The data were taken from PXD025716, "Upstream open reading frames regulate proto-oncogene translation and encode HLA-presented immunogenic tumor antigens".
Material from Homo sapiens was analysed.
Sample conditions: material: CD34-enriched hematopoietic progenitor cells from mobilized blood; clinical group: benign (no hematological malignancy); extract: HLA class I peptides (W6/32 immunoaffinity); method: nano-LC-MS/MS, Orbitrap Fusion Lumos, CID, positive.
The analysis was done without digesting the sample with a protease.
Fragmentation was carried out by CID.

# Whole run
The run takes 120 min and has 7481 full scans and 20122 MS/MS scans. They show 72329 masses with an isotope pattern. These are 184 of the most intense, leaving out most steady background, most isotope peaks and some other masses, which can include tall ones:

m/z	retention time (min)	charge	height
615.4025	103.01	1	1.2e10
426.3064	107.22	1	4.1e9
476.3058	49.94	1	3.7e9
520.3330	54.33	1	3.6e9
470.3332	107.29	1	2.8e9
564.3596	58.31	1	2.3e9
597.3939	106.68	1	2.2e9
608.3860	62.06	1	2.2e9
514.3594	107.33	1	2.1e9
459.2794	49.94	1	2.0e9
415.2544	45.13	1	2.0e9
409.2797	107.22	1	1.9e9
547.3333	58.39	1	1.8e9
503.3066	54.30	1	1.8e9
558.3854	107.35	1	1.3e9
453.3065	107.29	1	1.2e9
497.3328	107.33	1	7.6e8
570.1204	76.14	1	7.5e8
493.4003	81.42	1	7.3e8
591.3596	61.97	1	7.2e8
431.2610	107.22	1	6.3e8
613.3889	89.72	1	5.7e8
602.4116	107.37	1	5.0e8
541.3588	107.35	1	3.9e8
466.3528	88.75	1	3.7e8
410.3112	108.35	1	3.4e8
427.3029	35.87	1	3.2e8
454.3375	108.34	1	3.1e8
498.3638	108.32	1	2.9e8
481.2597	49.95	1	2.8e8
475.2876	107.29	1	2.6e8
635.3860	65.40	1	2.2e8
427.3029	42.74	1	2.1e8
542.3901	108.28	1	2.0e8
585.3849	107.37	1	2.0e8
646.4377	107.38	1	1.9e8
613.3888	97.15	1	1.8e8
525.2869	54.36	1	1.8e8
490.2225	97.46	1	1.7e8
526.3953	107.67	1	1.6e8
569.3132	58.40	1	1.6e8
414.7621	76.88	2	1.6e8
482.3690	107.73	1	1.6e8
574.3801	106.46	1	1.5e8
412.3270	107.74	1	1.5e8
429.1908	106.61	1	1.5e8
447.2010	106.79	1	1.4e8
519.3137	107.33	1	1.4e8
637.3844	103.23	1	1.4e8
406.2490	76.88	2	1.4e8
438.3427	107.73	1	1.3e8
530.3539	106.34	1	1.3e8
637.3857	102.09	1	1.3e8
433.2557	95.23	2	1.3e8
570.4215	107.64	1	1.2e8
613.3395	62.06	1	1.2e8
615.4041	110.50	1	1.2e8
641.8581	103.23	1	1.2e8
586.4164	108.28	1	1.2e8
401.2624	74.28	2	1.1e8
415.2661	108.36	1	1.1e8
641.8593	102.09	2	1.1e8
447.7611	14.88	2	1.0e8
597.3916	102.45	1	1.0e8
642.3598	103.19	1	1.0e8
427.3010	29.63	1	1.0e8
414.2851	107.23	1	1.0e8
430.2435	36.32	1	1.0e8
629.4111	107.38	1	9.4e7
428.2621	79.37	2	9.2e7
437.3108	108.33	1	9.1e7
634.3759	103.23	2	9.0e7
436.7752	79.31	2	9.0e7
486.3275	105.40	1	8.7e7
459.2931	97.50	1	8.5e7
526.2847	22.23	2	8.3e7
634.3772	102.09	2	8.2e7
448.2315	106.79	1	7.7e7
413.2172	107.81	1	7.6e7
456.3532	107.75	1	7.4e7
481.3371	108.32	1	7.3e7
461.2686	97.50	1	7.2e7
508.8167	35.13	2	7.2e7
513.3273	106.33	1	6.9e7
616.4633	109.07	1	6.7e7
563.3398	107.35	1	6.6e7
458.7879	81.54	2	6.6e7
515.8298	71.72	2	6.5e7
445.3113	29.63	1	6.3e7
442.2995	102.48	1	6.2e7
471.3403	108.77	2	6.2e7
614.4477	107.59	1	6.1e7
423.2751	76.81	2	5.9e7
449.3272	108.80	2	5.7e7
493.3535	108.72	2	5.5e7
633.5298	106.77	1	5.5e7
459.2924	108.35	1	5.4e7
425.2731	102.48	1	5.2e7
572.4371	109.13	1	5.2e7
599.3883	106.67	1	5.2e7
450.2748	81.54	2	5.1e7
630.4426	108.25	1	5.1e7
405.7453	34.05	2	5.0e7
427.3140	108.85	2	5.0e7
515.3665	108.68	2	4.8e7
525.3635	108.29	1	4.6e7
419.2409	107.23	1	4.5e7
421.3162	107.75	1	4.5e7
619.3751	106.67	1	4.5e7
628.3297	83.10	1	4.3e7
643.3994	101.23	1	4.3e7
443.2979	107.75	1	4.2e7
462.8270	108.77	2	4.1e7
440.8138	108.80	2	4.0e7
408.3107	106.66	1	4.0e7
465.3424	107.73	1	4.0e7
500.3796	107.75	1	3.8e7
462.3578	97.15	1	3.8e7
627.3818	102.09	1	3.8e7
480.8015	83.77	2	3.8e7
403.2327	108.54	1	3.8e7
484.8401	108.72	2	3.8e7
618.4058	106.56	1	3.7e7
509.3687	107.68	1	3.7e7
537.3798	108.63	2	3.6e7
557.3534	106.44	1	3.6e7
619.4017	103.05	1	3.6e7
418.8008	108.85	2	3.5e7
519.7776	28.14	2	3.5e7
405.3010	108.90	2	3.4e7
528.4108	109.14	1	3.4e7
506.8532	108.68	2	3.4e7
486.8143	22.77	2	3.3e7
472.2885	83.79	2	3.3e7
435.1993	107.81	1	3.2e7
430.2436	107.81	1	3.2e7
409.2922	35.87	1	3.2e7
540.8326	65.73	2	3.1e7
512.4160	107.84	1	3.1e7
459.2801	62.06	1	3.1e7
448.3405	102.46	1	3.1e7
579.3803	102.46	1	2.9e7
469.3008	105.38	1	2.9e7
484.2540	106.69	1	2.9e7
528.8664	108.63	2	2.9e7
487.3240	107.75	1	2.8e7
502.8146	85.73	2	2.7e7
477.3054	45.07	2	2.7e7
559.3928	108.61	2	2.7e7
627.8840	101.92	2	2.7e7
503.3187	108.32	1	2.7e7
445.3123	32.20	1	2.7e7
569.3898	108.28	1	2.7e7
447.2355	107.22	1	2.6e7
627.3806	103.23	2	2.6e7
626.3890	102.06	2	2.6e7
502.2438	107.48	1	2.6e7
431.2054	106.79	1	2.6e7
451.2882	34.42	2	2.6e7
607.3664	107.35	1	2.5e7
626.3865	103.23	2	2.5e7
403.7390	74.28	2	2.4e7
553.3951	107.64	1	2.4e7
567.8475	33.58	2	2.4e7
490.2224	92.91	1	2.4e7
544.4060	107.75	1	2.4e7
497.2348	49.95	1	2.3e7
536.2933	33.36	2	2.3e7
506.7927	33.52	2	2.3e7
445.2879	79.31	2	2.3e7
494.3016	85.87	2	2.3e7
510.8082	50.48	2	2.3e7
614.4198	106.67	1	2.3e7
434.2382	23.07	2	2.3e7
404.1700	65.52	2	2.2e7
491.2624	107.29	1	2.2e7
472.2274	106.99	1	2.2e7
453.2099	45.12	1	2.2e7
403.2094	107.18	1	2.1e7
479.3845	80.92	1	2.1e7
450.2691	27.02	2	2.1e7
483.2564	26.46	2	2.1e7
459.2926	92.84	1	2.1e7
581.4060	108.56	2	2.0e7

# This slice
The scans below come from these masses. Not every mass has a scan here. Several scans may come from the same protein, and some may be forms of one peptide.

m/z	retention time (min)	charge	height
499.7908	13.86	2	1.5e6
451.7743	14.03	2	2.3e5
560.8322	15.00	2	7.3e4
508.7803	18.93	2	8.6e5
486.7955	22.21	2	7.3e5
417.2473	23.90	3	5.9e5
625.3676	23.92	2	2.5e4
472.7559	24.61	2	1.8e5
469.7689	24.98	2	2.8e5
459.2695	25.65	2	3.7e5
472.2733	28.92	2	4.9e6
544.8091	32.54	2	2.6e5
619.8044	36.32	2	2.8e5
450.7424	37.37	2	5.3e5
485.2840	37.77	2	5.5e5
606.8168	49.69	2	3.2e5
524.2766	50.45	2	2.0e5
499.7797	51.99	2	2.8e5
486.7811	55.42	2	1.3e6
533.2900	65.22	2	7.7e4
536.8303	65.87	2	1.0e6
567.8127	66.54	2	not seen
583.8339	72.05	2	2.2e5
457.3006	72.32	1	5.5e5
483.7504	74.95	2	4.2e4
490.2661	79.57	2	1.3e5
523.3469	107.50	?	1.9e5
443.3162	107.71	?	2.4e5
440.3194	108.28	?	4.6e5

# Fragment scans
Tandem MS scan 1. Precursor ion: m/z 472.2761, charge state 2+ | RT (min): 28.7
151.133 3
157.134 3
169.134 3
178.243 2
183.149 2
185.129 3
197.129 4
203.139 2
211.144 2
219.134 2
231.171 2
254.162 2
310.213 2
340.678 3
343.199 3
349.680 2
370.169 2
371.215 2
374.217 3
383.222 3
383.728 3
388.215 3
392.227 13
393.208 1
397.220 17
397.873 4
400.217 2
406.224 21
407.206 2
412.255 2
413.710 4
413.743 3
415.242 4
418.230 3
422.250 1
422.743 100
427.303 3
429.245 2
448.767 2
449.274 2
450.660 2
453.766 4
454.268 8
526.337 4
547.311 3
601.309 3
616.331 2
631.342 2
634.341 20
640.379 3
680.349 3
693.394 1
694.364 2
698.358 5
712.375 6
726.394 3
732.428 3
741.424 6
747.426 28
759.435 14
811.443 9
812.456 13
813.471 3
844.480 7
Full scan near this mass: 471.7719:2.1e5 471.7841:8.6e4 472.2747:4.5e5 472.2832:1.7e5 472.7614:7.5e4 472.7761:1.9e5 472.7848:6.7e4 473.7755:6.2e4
What each peak is: 203.139 is y2, 547.311 is y5, 634.341 is y6, 747.426 is y7, 374.217 is y7^2+, 844.480 is y8, 422.743 is y8^2+, 197.129 is b2, 310.213 is b3, 371.215 is b7^2+, 812.456 is b8, 616.331 is y6-H2O, 413.743 is y8-H2O^2+, 169.134 is a2, 183.149 is internal PI-CO, 211.144 is internal PI
Shortlist:
1) VPISKSEAL (99%)
Protein: Probable ATP-dependent RNA helicase DHX40 (DHX40, Q8IX18)
Probable second peptide in the scan: AIKNVNTAL/2 at m/z 472.28, with 185.129 is b2, 418.230 is y4, 526.337 is b5, 631.342 is y6, 640.379 is b6, 741.424 is b7, 759.435 is y7

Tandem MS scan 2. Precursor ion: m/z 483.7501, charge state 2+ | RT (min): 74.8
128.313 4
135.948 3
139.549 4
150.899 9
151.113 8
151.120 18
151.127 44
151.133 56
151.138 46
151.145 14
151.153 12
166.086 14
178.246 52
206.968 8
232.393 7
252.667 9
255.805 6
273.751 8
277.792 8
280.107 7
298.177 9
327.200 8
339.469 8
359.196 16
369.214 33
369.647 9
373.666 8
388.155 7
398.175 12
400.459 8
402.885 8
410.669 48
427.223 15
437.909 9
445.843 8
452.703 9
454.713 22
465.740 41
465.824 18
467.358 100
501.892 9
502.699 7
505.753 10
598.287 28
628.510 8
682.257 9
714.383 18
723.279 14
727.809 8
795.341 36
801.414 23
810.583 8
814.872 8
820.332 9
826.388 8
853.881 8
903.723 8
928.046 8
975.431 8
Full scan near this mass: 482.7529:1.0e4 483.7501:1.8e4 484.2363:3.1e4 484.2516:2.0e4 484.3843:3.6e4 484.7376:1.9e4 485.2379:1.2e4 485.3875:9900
What each peak is: 166.086 is y1, 598.287 is y5, 298.177 is b3, 369.214 is b4, 714.383 is b7, 801.414 is b8
Shortlist:
1) SPLAPFTSF (90%)
Protein: DNA repair protein RAD51 homolog 2 (RAD51B, O15315)

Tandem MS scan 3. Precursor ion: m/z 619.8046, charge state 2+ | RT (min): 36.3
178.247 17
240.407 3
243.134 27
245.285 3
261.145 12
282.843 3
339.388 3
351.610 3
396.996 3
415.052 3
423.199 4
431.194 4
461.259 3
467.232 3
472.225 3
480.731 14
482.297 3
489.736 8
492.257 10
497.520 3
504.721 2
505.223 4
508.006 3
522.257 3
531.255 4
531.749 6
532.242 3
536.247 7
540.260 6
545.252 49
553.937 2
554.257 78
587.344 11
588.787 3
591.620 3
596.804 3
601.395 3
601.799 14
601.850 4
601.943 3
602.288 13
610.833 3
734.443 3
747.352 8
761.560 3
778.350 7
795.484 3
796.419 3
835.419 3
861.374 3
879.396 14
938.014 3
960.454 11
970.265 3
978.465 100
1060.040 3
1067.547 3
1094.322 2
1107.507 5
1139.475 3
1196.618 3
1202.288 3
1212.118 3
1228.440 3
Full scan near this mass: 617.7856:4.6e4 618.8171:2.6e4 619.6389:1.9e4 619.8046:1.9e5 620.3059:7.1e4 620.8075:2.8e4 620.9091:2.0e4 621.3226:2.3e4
What each peak is: 261.145 is y2, 461.259 is y4, 747.352 is y7, 492.257 is b5, 778.350 is b8, 879.396 is b9, 978.465 is b10, 489.736 is b10^2+, 1107.507 is b11, 554.257 is b11^2+, 243.134 is y2-H2O, 431.194 is b9-H2O^2+, 960.454 is b10-H2O, 480.731 is b10-H2O^2+, 545.252 is b11-H2O^2+, 423.199 is internal HAVD
Shortlist:
1) SPHAVDGNTVEL (90%)
Protein: Heterogeneous nuclear ribonucleoprotein A0 (HNRNPA0, Q13151)

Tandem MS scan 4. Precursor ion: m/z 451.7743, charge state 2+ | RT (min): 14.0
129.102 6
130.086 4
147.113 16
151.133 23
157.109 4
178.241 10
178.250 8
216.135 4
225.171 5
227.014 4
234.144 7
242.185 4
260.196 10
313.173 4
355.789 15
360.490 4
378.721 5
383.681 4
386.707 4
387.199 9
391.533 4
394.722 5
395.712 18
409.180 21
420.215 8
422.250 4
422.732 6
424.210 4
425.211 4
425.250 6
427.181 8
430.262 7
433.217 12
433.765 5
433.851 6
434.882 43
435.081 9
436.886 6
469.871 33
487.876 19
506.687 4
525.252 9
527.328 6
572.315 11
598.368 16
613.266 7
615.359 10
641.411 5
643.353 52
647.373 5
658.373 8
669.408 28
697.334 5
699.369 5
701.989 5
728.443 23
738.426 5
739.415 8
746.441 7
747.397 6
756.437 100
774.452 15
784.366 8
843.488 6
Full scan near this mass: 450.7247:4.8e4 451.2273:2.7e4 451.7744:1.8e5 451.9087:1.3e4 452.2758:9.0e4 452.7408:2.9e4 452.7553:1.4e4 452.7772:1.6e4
What each peak is: 147.113 is y1, 234.144 is y2, 746.441 is y8, 527.328 is b5, 598.368 is b6, 669.408 is b7, 756.437 is b8, 378.721 is b8^2+, 129.102 is y1-H2O, 130.086 is y1-NH3, 216.135 is y2-H2O, 738.426 is b8-H2O, 739.415 is b8-NH3, 641.411 is a7, 728.443 is a8
Shortlist:
1) RISVAAASK (80%)
2) RGTSVAAIK (15%)
The fragments do not clearly separate these candidates.
Protein: Proteasome subunit beta type-5 (PSMB5, P28074), if the peptide is right

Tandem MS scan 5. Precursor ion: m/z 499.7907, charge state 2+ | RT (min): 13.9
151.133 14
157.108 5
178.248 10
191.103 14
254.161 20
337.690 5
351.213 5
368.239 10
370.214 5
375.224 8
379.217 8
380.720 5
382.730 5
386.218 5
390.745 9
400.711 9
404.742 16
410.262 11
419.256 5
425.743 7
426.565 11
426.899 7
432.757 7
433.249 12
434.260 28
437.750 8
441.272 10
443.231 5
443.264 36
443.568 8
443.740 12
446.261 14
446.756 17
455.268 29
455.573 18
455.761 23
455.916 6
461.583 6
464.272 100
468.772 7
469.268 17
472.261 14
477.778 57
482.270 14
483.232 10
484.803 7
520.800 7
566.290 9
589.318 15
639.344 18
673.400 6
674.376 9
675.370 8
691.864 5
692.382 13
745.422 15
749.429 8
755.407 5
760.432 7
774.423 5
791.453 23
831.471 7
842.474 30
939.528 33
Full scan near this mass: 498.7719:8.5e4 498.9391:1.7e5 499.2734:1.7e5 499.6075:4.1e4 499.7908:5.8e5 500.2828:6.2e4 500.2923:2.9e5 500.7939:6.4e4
What each peak is: 191.103 is y2, 589.318 is y6, 745.422 is y7, 842.474 is y8, 254.161 is b2, 410.262 is b3, 404.742 is b7^2+, 455.268 is b8^2+, 692.382 is b6-NH3, 791.453 is b7-NH3, 446.261 is b8-H2O^2+, 446.756 is b8-NH3^2+, 351.213 is internal PRP
Shortlist:
1) RPRPTTVTA (85%)
Protein: Calcium/calmodulin-dependent protein kinase type 1D (CAMK1D, Q8IU85)

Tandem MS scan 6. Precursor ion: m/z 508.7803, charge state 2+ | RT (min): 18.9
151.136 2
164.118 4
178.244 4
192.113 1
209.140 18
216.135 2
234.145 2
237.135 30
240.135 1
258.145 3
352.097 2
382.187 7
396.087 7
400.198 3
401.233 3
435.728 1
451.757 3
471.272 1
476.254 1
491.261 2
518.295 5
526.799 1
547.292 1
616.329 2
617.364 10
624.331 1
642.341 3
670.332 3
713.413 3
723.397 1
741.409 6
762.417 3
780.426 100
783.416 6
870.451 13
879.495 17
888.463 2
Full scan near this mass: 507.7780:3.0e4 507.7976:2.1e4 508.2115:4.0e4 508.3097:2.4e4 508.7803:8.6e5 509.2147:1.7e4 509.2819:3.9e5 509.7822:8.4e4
What each peak is: 234.145 is y2, 518.295 is y5, 617.364 is y6, 780.426 is y7, 879.495 is y8, 237.135 is b2, 400.198 is b3, 670.332 is b6, 783.416 is b7, 870.451 is b8, 435.728 is b8^2+, 216.135 is y2-H2O, 762.417 is y7-H2O, 382.187 is b3-H2O, 209.140 is a2, 642.341 is a6
Shortlist:
1) HVYVGNISK (99%)
Protein: Little elongation complex subunit 1 (ICE1, Q9Y2F5)

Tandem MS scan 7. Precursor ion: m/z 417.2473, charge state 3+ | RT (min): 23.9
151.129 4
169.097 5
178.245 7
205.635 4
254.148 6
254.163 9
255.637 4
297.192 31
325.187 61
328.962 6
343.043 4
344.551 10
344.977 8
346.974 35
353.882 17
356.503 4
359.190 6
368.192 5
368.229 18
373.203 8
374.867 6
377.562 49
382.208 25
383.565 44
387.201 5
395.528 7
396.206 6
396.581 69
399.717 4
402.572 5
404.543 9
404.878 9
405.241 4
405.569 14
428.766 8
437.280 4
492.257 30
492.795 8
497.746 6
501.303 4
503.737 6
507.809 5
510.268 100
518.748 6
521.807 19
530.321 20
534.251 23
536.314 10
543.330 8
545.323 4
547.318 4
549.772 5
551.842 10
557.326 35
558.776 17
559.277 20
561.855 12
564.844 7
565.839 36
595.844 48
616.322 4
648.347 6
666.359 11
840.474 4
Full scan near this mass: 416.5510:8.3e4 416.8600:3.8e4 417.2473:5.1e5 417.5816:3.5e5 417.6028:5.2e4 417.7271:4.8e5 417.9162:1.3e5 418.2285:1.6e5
What each peak is: 840.474 is y7, 547.318 is y9^2+, 254.163 is b2, 205.635 is b3^2+, 437.280 is b7^2+, 530.321 is b8^2+, 565.839 is b9^2+, 428.766 is b7-NH3^2+, 521.807 is b8-NH3^2+, 557.326 is b9-NH3^2+
Shortlist:
1) RPRPRPLWAT (90%)
Protein: Integrin beta-3 (ITGB3, P05106)

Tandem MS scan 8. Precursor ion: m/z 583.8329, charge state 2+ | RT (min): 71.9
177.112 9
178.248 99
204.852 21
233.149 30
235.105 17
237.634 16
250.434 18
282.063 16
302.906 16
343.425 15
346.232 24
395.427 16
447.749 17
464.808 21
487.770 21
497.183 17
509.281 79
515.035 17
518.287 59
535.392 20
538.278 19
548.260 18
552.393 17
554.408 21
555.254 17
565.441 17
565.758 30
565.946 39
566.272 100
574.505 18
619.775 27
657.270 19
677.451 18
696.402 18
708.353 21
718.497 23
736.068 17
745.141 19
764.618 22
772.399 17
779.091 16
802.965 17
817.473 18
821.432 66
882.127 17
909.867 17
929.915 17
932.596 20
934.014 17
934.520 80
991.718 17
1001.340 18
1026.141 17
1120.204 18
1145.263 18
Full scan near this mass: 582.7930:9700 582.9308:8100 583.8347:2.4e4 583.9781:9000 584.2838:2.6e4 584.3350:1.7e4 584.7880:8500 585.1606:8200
What each peak is: none
Shortlist: unassigned

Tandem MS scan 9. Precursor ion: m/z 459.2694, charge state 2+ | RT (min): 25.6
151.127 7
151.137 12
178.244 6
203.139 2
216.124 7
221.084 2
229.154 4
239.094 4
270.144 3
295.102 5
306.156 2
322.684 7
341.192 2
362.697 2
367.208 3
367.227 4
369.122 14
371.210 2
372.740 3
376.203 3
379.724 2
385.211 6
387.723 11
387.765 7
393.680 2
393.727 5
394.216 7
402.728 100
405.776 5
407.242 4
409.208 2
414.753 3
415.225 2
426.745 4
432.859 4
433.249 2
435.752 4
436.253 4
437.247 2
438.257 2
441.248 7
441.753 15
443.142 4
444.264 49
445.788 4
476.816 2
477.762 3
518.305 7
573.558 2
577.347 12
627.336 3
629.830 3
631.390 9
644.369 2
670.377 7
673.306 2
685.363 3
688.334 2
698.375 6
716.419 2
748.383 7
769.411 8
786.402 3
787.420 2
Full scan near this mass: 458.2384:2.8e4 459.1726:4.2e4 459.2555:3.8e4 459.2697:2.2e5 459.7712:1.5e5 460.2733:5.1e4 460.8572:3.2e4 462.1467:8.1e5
What each peak is: 203.139 is y2, 577.347 is y5, 367.227 is y6^2+, 341.192 is b3, 644.369 is b5, 322.684 is b5^2+, 393.727 is b7^2+, 716.419 is y6-NH3, 407.242 is y7-NH3^2+, 627.336 is b5-NH3, 698.375 is b6-NH3, 769.411 is b7-NH3, 385.211 is b7-NH3^2+
Shortlist:
1) SPRFRAAL (90%)
Protein: Arf-GAP with coiled-coil, ANK repeat and PH domain-containing protein 2 (ACAP2, Q15057)

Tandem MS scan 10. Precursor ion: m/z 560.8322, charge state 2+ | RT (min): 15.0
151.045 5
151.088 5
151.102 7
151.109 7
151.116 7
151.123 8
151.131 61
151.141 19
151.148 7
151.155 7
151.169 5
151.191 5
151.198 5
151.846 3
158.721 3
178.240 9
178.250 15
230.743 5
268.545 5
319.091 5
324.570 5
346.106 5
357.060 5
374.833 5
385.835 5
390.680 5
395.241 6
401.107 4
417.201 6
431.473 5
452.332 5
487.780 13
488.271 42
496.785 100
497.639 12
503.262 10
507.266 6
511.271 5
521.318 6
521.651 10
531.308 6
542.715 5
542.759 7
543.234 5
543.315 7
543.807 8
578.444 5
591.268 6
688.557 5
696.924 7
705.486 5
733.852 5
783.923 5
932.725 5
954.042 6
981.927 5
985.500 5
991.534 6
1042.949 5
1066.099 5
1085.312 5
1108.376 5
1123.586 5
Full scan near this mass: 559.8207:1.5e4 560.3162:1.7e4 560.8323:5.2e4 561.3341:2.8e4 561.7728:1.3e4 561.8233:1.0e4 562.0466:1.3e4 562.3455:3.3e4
What each peak is: none
Shortlist: none found

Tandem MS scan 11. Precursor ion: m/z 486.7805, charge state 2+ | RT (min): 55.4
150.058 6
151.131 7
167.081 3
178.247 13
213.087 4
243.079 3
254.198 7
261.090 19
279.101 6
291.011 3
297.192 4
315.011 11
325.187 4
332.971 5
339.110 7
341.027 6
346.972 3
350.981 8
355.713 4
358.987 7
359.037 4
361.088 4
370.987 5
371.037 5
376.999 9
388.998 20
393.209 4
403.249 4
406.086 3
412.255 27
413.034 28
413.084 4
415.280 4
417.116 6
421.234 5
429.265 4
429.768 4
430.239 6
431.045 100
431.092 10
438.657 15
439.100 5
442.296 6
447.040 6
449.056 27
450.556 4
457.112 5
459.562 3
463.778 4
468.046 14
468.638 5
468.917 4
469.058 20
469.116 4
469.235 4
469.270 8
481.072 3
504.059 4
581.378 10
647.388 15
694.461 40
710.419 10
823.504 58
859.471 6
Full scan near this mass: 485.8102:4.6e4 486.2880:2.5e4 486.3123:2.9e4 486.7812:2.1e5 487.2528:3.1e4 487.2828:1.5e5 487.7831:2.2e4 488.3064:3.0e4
What each peak is: 150.058 is y1, 279.101 is y2, 859.471 is y7, 430.239 is y7^2+, 581.378 is b5, 694.461 is b6, 823.504 is b7, 412.255 is b7^2+, 261.090 is y2-H2O, 421.234 is y7-H2O^2+, 403.249 is b7-H2O^2+, 710.419 is internal PRITIE
Shortlist:
1) IPRITIEM (99%)
Protein: DNA topoisomerase 2-alpha (TOP2A, P11388)

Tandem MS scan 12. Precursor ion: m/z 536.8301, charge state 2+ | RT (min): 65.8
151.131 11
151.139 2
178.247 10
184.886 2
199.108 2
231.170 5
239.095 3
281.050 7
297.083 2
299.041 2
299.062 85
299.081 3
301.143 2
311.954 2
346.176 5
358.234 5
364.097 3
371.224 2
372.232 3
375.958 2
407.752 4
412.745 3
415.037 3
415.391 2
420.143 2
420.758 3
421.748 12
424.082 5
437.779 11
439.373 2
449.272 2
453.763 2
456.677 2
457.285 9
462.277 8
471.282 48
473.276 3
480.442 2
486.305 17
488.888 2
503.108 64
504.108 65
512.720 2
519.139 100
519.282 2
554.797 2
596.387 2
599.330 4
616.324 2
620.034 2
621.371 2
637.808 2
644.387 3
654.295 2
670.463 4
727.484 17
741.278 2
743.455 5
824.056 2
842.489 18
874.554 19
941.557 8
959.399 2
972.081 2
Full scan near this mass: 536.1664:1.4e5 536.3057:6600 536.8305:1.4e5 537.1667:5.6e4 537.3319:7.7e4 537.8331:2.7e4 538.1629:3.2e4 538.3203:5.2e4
What each peak is: 231.170 is y2, 670.463 is y6, 727.484 is y7, 874.554 is y8, 437.779 is y8^2+, 486.305 is y9^2+, 199.108 is b2, 346.176 is b3, 616.324 is b6, 842.489 is b8, 421.748 is b8^2+, 941.557 is b9, 471.282 is b9^2+, 412.745 is b8-H2O^2+, 462.277 is b9-H2O^2+
Shortlist:
1) TPFGGRLLVL (99%)
Protein: FLYWCH-type zinc finger-containing protein 1 (FLYWCH1, Q4VC44)

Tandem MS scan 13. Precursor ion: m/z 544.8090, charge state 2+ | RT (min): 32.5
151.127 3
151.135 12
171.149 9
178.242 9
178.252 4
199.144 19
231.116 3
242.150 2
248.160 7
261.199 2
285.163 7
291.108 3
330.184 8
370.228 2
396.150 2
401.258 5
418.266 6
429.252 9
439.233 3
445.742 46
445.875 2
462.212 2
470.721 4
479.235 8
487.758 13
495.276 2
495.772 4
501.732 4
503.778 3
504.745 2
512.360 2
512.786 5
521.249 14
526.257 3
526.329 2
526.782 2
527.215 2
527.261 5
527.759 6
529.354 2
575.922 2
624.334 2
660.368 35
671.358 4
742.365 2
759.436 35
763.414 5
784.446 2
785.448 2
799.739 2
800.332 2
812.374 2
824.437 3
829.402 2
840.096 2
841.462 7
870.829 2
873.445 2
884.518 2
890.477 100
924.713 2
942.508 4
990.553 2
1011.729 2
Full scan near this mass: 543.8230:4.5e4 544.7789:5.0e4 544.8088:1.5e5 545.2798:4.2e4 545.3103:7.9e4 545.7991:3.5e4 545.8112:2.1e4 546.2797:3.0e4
What each peak is: 248.160 is y2, 418.266 is y4, 660.368 is y6, 759.436 is y7, 890.477 is y8, 445.742 is y8^2+, 495.276 is y9^2+, 199.144 is b2, 330.184 is b3, 429.252 is b4, 671.358 is b6, 841.462 is b8, 942.508 is b9, 873.445 is y8-NH3, 824.437 is b8-NH3, 171.149 is a2, 401.258 is a4, 231.116 is internal VM
Shortlist:
1) VVMVNQGLTK (99%)
Protein: G2/mitotic-specific cyclin-B1 (CCNB1, P14635)

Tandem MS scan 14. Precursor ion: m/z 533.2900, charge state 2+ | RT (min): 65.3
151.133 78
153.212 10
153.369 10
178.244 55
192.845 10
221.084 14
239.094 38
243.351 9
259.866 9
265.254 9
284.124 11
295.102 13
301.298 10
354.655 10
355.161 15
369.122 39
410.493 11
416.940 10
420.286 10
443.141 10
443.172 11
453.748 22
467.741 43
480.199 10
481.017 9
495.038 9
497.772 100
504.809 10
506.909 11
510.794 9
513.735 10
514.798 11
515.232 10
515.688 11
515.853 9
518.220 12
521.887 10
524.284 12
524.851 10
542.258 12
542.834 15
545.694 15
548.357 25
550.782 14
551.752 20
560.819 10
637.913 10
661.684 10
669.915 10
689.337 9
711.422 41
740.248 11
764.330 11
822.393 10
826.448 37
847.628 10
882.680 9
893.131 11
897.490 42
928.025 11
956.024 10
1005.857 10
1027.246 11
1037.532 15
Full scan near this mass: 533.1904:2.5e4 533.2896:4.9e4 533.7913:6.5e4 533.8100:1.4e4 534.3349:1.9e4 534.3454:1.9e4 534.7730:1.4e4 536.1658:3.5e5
What each peak is: 548.357 is y4, 711.422 is y5, 826.448 is y6, 897.490 is y7, 497.772 is y8^2+, 355.161 is b4, 518.220 is b5, 467.741 is b8^2+, 524.284 is prec-H2O^2+, 284.124 is internal PAD
Shortlist:
1) APADYFRIL (99%)
Protein: Nucleoporin p58/p45 (NUP58, Q9BVL2)

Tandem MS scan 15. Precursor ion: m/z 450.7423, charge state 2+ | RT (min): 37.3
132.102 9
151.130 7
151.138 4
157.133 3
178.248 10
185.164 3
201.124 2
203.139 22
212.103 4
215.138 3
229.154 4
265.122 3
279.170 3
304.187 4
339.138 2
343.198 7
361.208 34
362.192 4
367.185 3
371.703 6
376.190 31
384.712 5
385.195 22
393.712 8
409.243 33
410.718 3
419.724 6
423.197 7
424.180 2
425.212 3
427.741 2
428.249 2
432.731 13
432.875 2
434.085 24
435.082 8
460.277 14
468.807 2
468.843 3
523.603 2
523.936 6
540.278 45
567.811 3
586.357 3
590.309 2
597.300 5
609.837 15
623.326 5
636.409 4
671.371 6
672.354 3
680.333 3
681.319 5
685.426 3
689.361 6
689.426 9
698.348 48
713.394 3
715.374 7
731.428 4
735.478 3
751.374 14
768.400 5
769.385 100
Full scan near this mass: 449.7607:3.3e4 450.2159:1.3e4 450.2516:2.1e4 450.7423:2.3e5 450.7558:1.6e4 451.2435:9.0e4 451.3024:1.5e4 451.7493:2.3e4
What each peak is: 132.102 is y1, 203.139 is y2, 304.187 is y3, 361.208 is y4, 460.277 is y5, 212.103 is b2, 540.278 is b5, 597.300 is b6, 698.348 is b7, 769.385 is b8, 343.198 is y4-H2O, 671.371 is y7-H2O, 672.354 is y7-NH3, 423.197 is b4-H2O, 424.180 is b4-NH3, 680.333 is b7-H2O, 681.319 is b7-NH3, 751.374 is b8-H2O
Shortlist:
1) NPTQVGTAL (99%)
Protein: Conserved oligomeric Golgi complex subunit 5 (COG5, Q9UP83)

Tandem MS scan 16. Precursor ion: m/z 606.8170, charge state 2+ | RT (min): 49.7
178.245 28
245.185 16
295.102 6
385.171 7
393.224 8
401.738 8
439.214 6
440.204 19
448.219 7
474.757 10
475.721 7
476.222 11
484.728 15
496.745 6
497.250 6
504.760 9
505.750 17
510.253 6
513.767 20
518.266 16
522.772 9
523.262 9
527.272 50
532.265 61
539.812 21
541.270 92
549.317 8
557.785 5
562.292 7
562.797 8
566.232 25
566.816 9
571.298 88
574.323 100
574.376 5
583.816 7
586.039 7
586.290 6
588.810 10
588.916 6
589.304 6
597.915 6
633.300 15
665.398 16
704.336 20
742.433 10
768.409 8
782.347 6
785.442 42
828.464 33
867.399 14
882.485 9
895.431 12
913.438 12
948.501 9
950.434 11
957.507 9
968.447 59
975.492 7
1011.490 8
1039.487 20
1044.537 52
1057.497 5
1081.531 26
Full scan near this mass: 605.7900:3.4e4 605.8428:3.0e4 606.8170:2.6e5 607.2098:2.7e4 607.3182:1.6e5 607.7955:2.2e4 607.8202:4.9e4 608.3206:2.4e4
What each peak is: 245.185 is y2, 665.398 is y5, 828.464 is y6, 957.507 is y7, 1044.537 is y8, 522.772 is y8^2+, 571.298 is y9^2+, 385.171 is b4, 704.336 is b6, 867.399 is b7, 968.447 is b8, 484.728 is b8^2+, 1081.531 is b9, 541.270 is b9^2+, 513.767 is y8-H2O^2+, 562.292 is y9-H2O^2+, 950.434 is b8-H2O, 475.721 is b8-H2O^2+, 532.265 is b9-H2O^2+, 633.300 is internal PSEYR, 562.797 is y9-H2O^2+ iso1
Shortlist:
1) APSEYRYTLL (99%)
Protein: Endoplasmic reticulum resident protein 44 (ERP44, Q9BS26)

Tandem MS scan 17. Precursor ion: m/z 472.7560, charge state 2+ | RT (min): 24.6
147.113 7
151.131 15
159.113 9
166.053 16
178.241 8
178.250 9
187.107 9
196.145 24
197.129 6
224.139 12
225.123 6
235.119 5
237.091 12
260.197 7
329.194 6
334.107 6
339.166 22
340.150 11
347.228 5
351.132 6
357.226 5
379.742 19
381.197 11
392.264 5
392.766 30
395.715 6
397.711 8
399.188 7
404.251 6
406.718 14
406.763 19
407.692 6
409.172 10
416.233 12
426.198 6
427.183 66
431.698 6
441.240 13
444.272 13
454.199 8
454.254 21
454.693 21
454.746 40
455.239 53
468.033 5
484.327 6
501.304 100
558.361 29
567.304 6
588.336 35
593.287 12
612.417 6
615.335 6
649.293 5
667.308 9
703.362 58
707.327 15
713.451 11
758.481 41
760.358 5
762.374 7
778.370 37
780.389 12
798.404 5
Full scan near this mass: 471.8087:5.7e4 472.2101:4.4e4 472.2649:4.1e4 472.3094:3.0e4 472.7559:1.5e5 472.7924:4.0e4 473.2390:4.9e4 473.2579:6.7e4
What each peak is: 147.113 is y1, 260.197 is y2, 347.228 is y3, 404.251 is y4, 501.304 is y5, 588.336 is y6, 703.362 is y7, 798.404 is b8, 224.139 is b2-H2O, 225.123 is b2-NH3, 339.166 is b3-H2O, 340.150 is b3-NH3, 426.198 is b4-H2O, 427.183 is b4-NH3, 667.308 is b7-H2O, 780.389 is b8-H2O
Shortlist:
1) QLDSPGSLK (98%)
Protein: Inositol 1,4,5-trisphosphate receptor-interacting protein (ITPRIP, Q8IWB1)
Probable second peptide in the scan: HPMGGLNAM(ox)/2 at m/z 472.21, with 166.053 is y1, 235.119 is b2, 237.091 is y2, 351.132 is y3, 593.287 is b6, 707.327 is b7, 778.370 is b8

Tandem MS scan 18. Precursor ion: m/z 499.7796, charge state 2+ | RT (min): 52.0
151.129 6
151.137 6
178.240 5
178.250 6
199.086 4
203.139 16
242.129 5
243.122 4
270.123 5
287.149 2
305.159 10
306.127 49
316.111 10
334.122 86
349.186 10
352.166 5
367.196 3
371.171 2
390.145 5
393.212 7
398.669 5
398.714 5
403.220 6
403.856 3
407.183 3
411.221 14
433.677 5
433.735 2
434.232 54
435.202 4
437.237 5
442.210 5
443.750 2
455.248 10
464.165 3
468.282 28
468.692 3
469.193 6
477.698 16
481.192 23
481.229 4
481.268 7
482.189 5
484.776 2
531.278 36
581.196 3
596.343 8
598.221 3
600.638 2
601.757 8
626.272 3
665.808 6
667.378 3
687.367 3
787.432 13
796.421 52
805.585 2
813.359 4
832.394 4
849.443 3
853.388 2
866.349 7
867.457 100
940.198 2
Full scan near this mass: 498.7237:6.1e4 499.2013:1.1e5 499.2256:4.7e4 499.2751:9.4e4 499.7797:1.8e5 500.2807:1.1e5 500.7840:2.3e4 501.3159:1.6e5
What each peak is: 203.139 is y2, 403.220 is y4, 531.278 is y5, 687.367 is y7, 468.282 is b5, 596.343 is b6, 667.378 is b7, 796.421 is b8, 867.457 is b9, 849.443 is b9-H2O
Shortlist:
1) TPIGVQAEAL (99%)
Protein: Gem-associated protein 7 (GEMIN7, Q9H840)

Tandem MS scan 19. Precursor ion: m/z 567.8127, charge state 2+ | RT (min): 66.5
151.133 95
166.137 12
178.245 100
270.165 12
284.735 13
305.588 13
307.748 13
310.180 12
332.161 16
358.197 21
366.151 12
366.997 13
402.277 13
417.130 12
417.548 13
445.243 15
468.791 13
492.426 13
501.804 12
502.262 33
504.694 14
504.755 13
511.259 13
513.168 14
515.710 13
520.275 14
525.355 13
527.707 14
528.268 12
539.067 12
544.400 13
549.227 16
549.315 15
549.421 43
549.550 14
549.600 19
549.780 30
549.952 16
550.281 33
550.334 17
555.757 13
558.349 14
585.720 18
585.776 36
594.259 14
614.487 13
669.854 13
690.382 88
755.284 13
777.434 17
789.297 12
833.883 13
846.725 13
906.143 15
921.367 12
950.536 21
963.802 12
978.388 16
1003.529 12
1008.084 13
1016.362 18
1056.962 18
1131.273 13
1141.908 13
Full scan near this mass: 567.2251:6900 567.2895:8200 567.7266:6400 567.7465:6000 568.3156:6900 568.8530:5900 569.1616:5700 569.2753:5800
What each peak is: 358.197 is y3, 690.382 is y6, 950.536 is y8, 332.161 is b3, 445.243 is b4, 502.262 is b5, 777.434 is b7, 1003.529 is b9
Shortlist:
1) SPFLGKFPEL (99%)
Protein: Paired amphipathic helix protein Sin3a (SIN3A, Q96ST3) (or a close relative)

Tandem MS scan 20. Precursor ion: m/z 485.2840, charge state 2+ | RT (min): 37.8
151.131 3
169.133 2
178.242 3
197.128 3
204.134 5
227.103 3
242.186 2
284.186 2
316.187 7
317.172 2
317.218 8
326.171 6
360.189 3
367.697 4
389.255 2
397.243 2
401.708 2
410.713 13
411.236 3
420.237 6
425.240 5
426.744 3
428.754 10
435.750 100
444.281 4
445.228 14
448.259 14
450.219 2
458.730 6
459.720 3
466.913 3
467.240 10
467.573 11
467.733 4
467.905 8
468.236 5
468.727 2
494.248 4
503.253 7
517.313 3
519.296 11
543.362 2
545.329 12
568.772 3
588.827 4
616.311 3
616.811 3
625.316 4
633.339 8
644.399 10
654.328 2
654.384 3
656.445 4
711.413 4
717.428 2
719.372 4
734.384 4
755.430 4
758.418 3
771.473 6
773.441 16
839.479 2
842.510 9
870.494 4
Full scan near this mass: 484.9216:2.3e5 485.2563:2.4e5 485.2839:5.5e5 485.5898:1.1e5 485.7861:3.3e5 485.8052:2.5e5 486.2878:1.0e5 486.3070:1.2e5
What each peak is: 316.187 is y3, 444.281 is y4, 545.329 is y5, 644.399 is y6, 773.441 is y7, 870.494 is y8, 435.750 is y8^2+, 197.128 is b2, 326.171 is b3, 425.240 is b4, 654.384 is b6, 755.430 is y7-H2O, 426.744 is y8-H2O^2+, 169.133 is a2, 397.243 is a4, 227.103 is internal PE
Shortlist:
1) VPEVTKPSL (99%)
Protein: Trinucleotide repeat-containing gene 6B protein (TNRC6B, Q9UPQ9)

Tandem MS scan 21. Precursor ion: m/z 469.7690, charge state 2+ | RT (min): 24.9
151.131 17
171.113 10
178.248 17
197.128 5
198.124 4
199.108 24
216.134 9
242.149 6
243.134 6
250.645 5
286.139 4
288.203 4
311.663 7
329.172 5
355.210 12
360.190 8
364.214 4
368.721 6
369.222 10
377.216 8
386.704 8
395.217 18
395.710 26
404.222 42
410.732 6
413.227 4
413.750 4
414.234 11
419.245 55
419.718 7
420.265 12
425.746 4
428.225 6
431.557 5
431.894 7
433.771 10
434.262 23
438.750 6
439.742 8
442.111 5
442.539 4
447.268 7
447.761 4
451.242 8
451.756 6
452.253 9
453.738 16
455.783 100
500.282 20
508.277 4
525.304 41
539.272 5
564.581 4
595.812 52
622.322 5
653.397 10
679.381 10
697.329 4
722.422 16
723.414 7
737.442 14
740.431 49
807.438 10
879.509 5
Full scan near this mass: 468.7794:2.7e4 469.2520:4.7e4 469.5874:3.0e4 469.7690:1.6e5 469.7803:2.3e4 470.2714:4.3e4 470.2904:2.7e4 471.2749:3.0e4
What each peak is: 525.304 is y5, 653.397 is y6, 740.431 is y7, 419.245 is y8^2+, 199.108 is b2, 286.139 is b3, 414.234 is b4, 679.381 is b7, 807.438 is b8, 404.222 is b8^2+, 242.149 is y2-H2O, 243.134 is y2-NH3, 508.277 is y5-NH3, 722.422 is y7-H2O, 410.732 is y8-NH3^2+, 395.217 is b8-H2O^2+, 395.710 is b8-NH3^2+, 171.113 is a2, 198.124 is internal SK-H2O, 216.134 is internal SK
Shortlist:
1) TPSKPPAQL (99%)
Protein: DNA repair protein XRCC1 (XRCC1, P18887)

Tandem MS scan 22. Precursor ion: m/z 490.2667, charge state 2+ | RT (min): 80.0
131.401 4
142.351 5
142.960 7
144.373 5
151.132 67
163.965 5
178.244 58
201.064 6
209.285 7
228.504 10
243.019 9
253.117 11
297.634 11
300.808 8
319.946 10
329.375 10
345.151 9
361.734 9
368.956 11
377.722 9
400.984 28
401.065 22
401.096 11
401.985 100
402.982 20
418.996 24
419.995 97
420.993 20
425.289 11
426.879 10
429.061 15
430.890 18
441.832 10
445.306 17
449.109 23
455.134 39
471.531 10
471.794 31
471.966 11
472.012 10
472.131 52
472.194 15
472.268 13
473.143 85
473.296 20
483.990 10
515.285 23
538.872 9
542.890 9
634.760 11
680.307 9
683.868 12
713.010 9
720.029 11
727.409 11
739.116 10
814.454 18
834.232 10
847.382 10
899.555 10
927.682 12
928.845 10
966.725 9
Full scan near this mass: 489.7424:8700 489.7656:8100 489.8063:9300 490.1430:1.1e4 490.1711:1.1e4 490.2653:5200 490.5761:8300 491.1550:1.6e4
What each peak is: none
Shortlist: no reliable match

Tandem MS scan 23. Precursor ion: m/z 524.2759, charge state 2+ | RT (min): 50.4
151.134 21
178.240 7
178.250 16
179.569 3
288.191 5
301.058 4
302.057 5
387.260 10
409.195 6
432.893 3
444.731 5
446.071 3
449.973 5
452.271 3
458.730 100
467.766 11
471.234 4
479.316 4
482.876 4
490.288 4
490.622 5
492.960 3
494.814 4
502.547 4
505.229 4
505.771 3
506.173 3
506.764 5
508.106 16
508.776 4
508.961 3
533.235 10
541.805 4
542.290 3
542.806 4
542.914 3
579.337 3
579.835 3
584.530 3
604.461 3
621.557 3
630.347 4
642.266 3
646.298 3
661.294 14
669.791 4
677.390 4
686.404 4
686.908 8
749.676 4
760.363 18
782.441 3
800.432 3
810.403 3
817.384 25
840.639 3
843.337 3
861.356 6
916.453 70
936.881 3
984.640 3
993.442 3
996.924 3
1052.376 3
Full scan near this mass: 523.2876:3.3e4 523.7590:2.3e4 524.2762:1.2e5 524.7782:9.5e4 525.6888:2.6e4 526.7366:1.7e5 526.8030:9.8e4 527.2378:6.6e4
What each peak is: 288.191 is y3, 387.260 is y4, 533.235 is b5, 661.294 is b6, 760.363 is b7, 817.384 is b8, 916.453 is b9
Shortlist:
1) SPYGQQVGVL (99%)
Protein: Protein polybromo-1 (PBRM1, Q86U86)

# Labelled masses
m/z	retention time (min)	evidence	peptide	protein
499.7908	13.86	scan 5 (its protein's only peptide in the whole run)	RPRPTTVTA	CAMK1D (rests on one peptide)
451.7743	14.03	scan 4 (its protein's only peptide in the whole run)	RISVAAASK (uncertain)	PSMB5, if the peptide is right (rests on one peptide)
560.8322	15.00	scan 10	unlabelled	-
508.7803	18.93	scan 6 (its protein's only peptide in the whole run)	HVYVGNISK	ICE1 (rests on one peptide)
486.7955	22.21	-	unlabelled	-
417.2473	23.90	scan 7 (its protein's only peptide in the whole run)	RPRPRPLWAT	ITGB3 (rests on one peptide)
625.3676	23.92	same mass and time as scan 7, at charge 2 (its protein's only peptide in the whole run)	RPRPRPLWAT	ITGB3 (rests on one peptide)
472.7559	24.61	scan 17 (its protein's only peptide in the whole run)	QLDSPGSLK	ITPRIP (rests on one peptide)
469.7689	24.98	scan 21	TPSKPPAQL	XRCC1
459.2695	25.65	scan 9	SPRFRAAL	ACAP2
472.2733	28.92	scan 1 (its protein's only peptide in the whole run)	VPISKSEAL	DHX40 (rests on one peptide)
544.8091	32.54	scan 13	VVMVNQGLTK	CCNB1
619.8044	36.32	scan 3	SPHAVDGNTVEL	HNRNPA0
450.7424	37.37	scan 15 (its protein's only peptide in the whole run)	NPTQVGTAL	COG5 (rests on one peptide)
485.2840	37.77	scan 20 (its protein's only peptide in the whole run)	VPEVTKPSL	TNRC6B (rests on one peptide)
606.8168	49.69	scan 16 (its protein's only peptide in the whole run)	APSEYRYTLL	ERP44 (rests on one peptide)
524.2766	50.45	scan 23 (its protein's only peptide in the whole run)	SPYGQQVGVL	PBRM1 (rests on one peptide)
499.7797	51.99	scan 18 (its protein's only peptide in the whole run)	TPIGVQAEAL	GEMIN7 (rests on one peptide)
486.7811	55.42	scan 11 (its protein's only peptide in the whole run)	IPRITIEM	TOP2A (rests on one peptide)
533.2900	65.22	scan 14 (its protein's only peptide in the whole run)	APADYFRIL	NUP58 (rests on one peptide)
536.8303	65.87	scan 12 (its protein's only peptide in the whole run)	TPFGGRLLVL	FLYWCH1 (rests on one peptide)
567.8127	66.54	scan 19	SPFLGKFPEL	SIN3A (or a close relative)
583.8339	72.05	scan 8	unlabelled	-
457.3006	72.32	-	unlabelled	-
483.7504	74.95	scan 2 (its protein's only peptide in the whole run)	SPLAPFTSF	RAD51B (rests on one peptide)
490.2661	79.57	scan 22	unlabelled	-
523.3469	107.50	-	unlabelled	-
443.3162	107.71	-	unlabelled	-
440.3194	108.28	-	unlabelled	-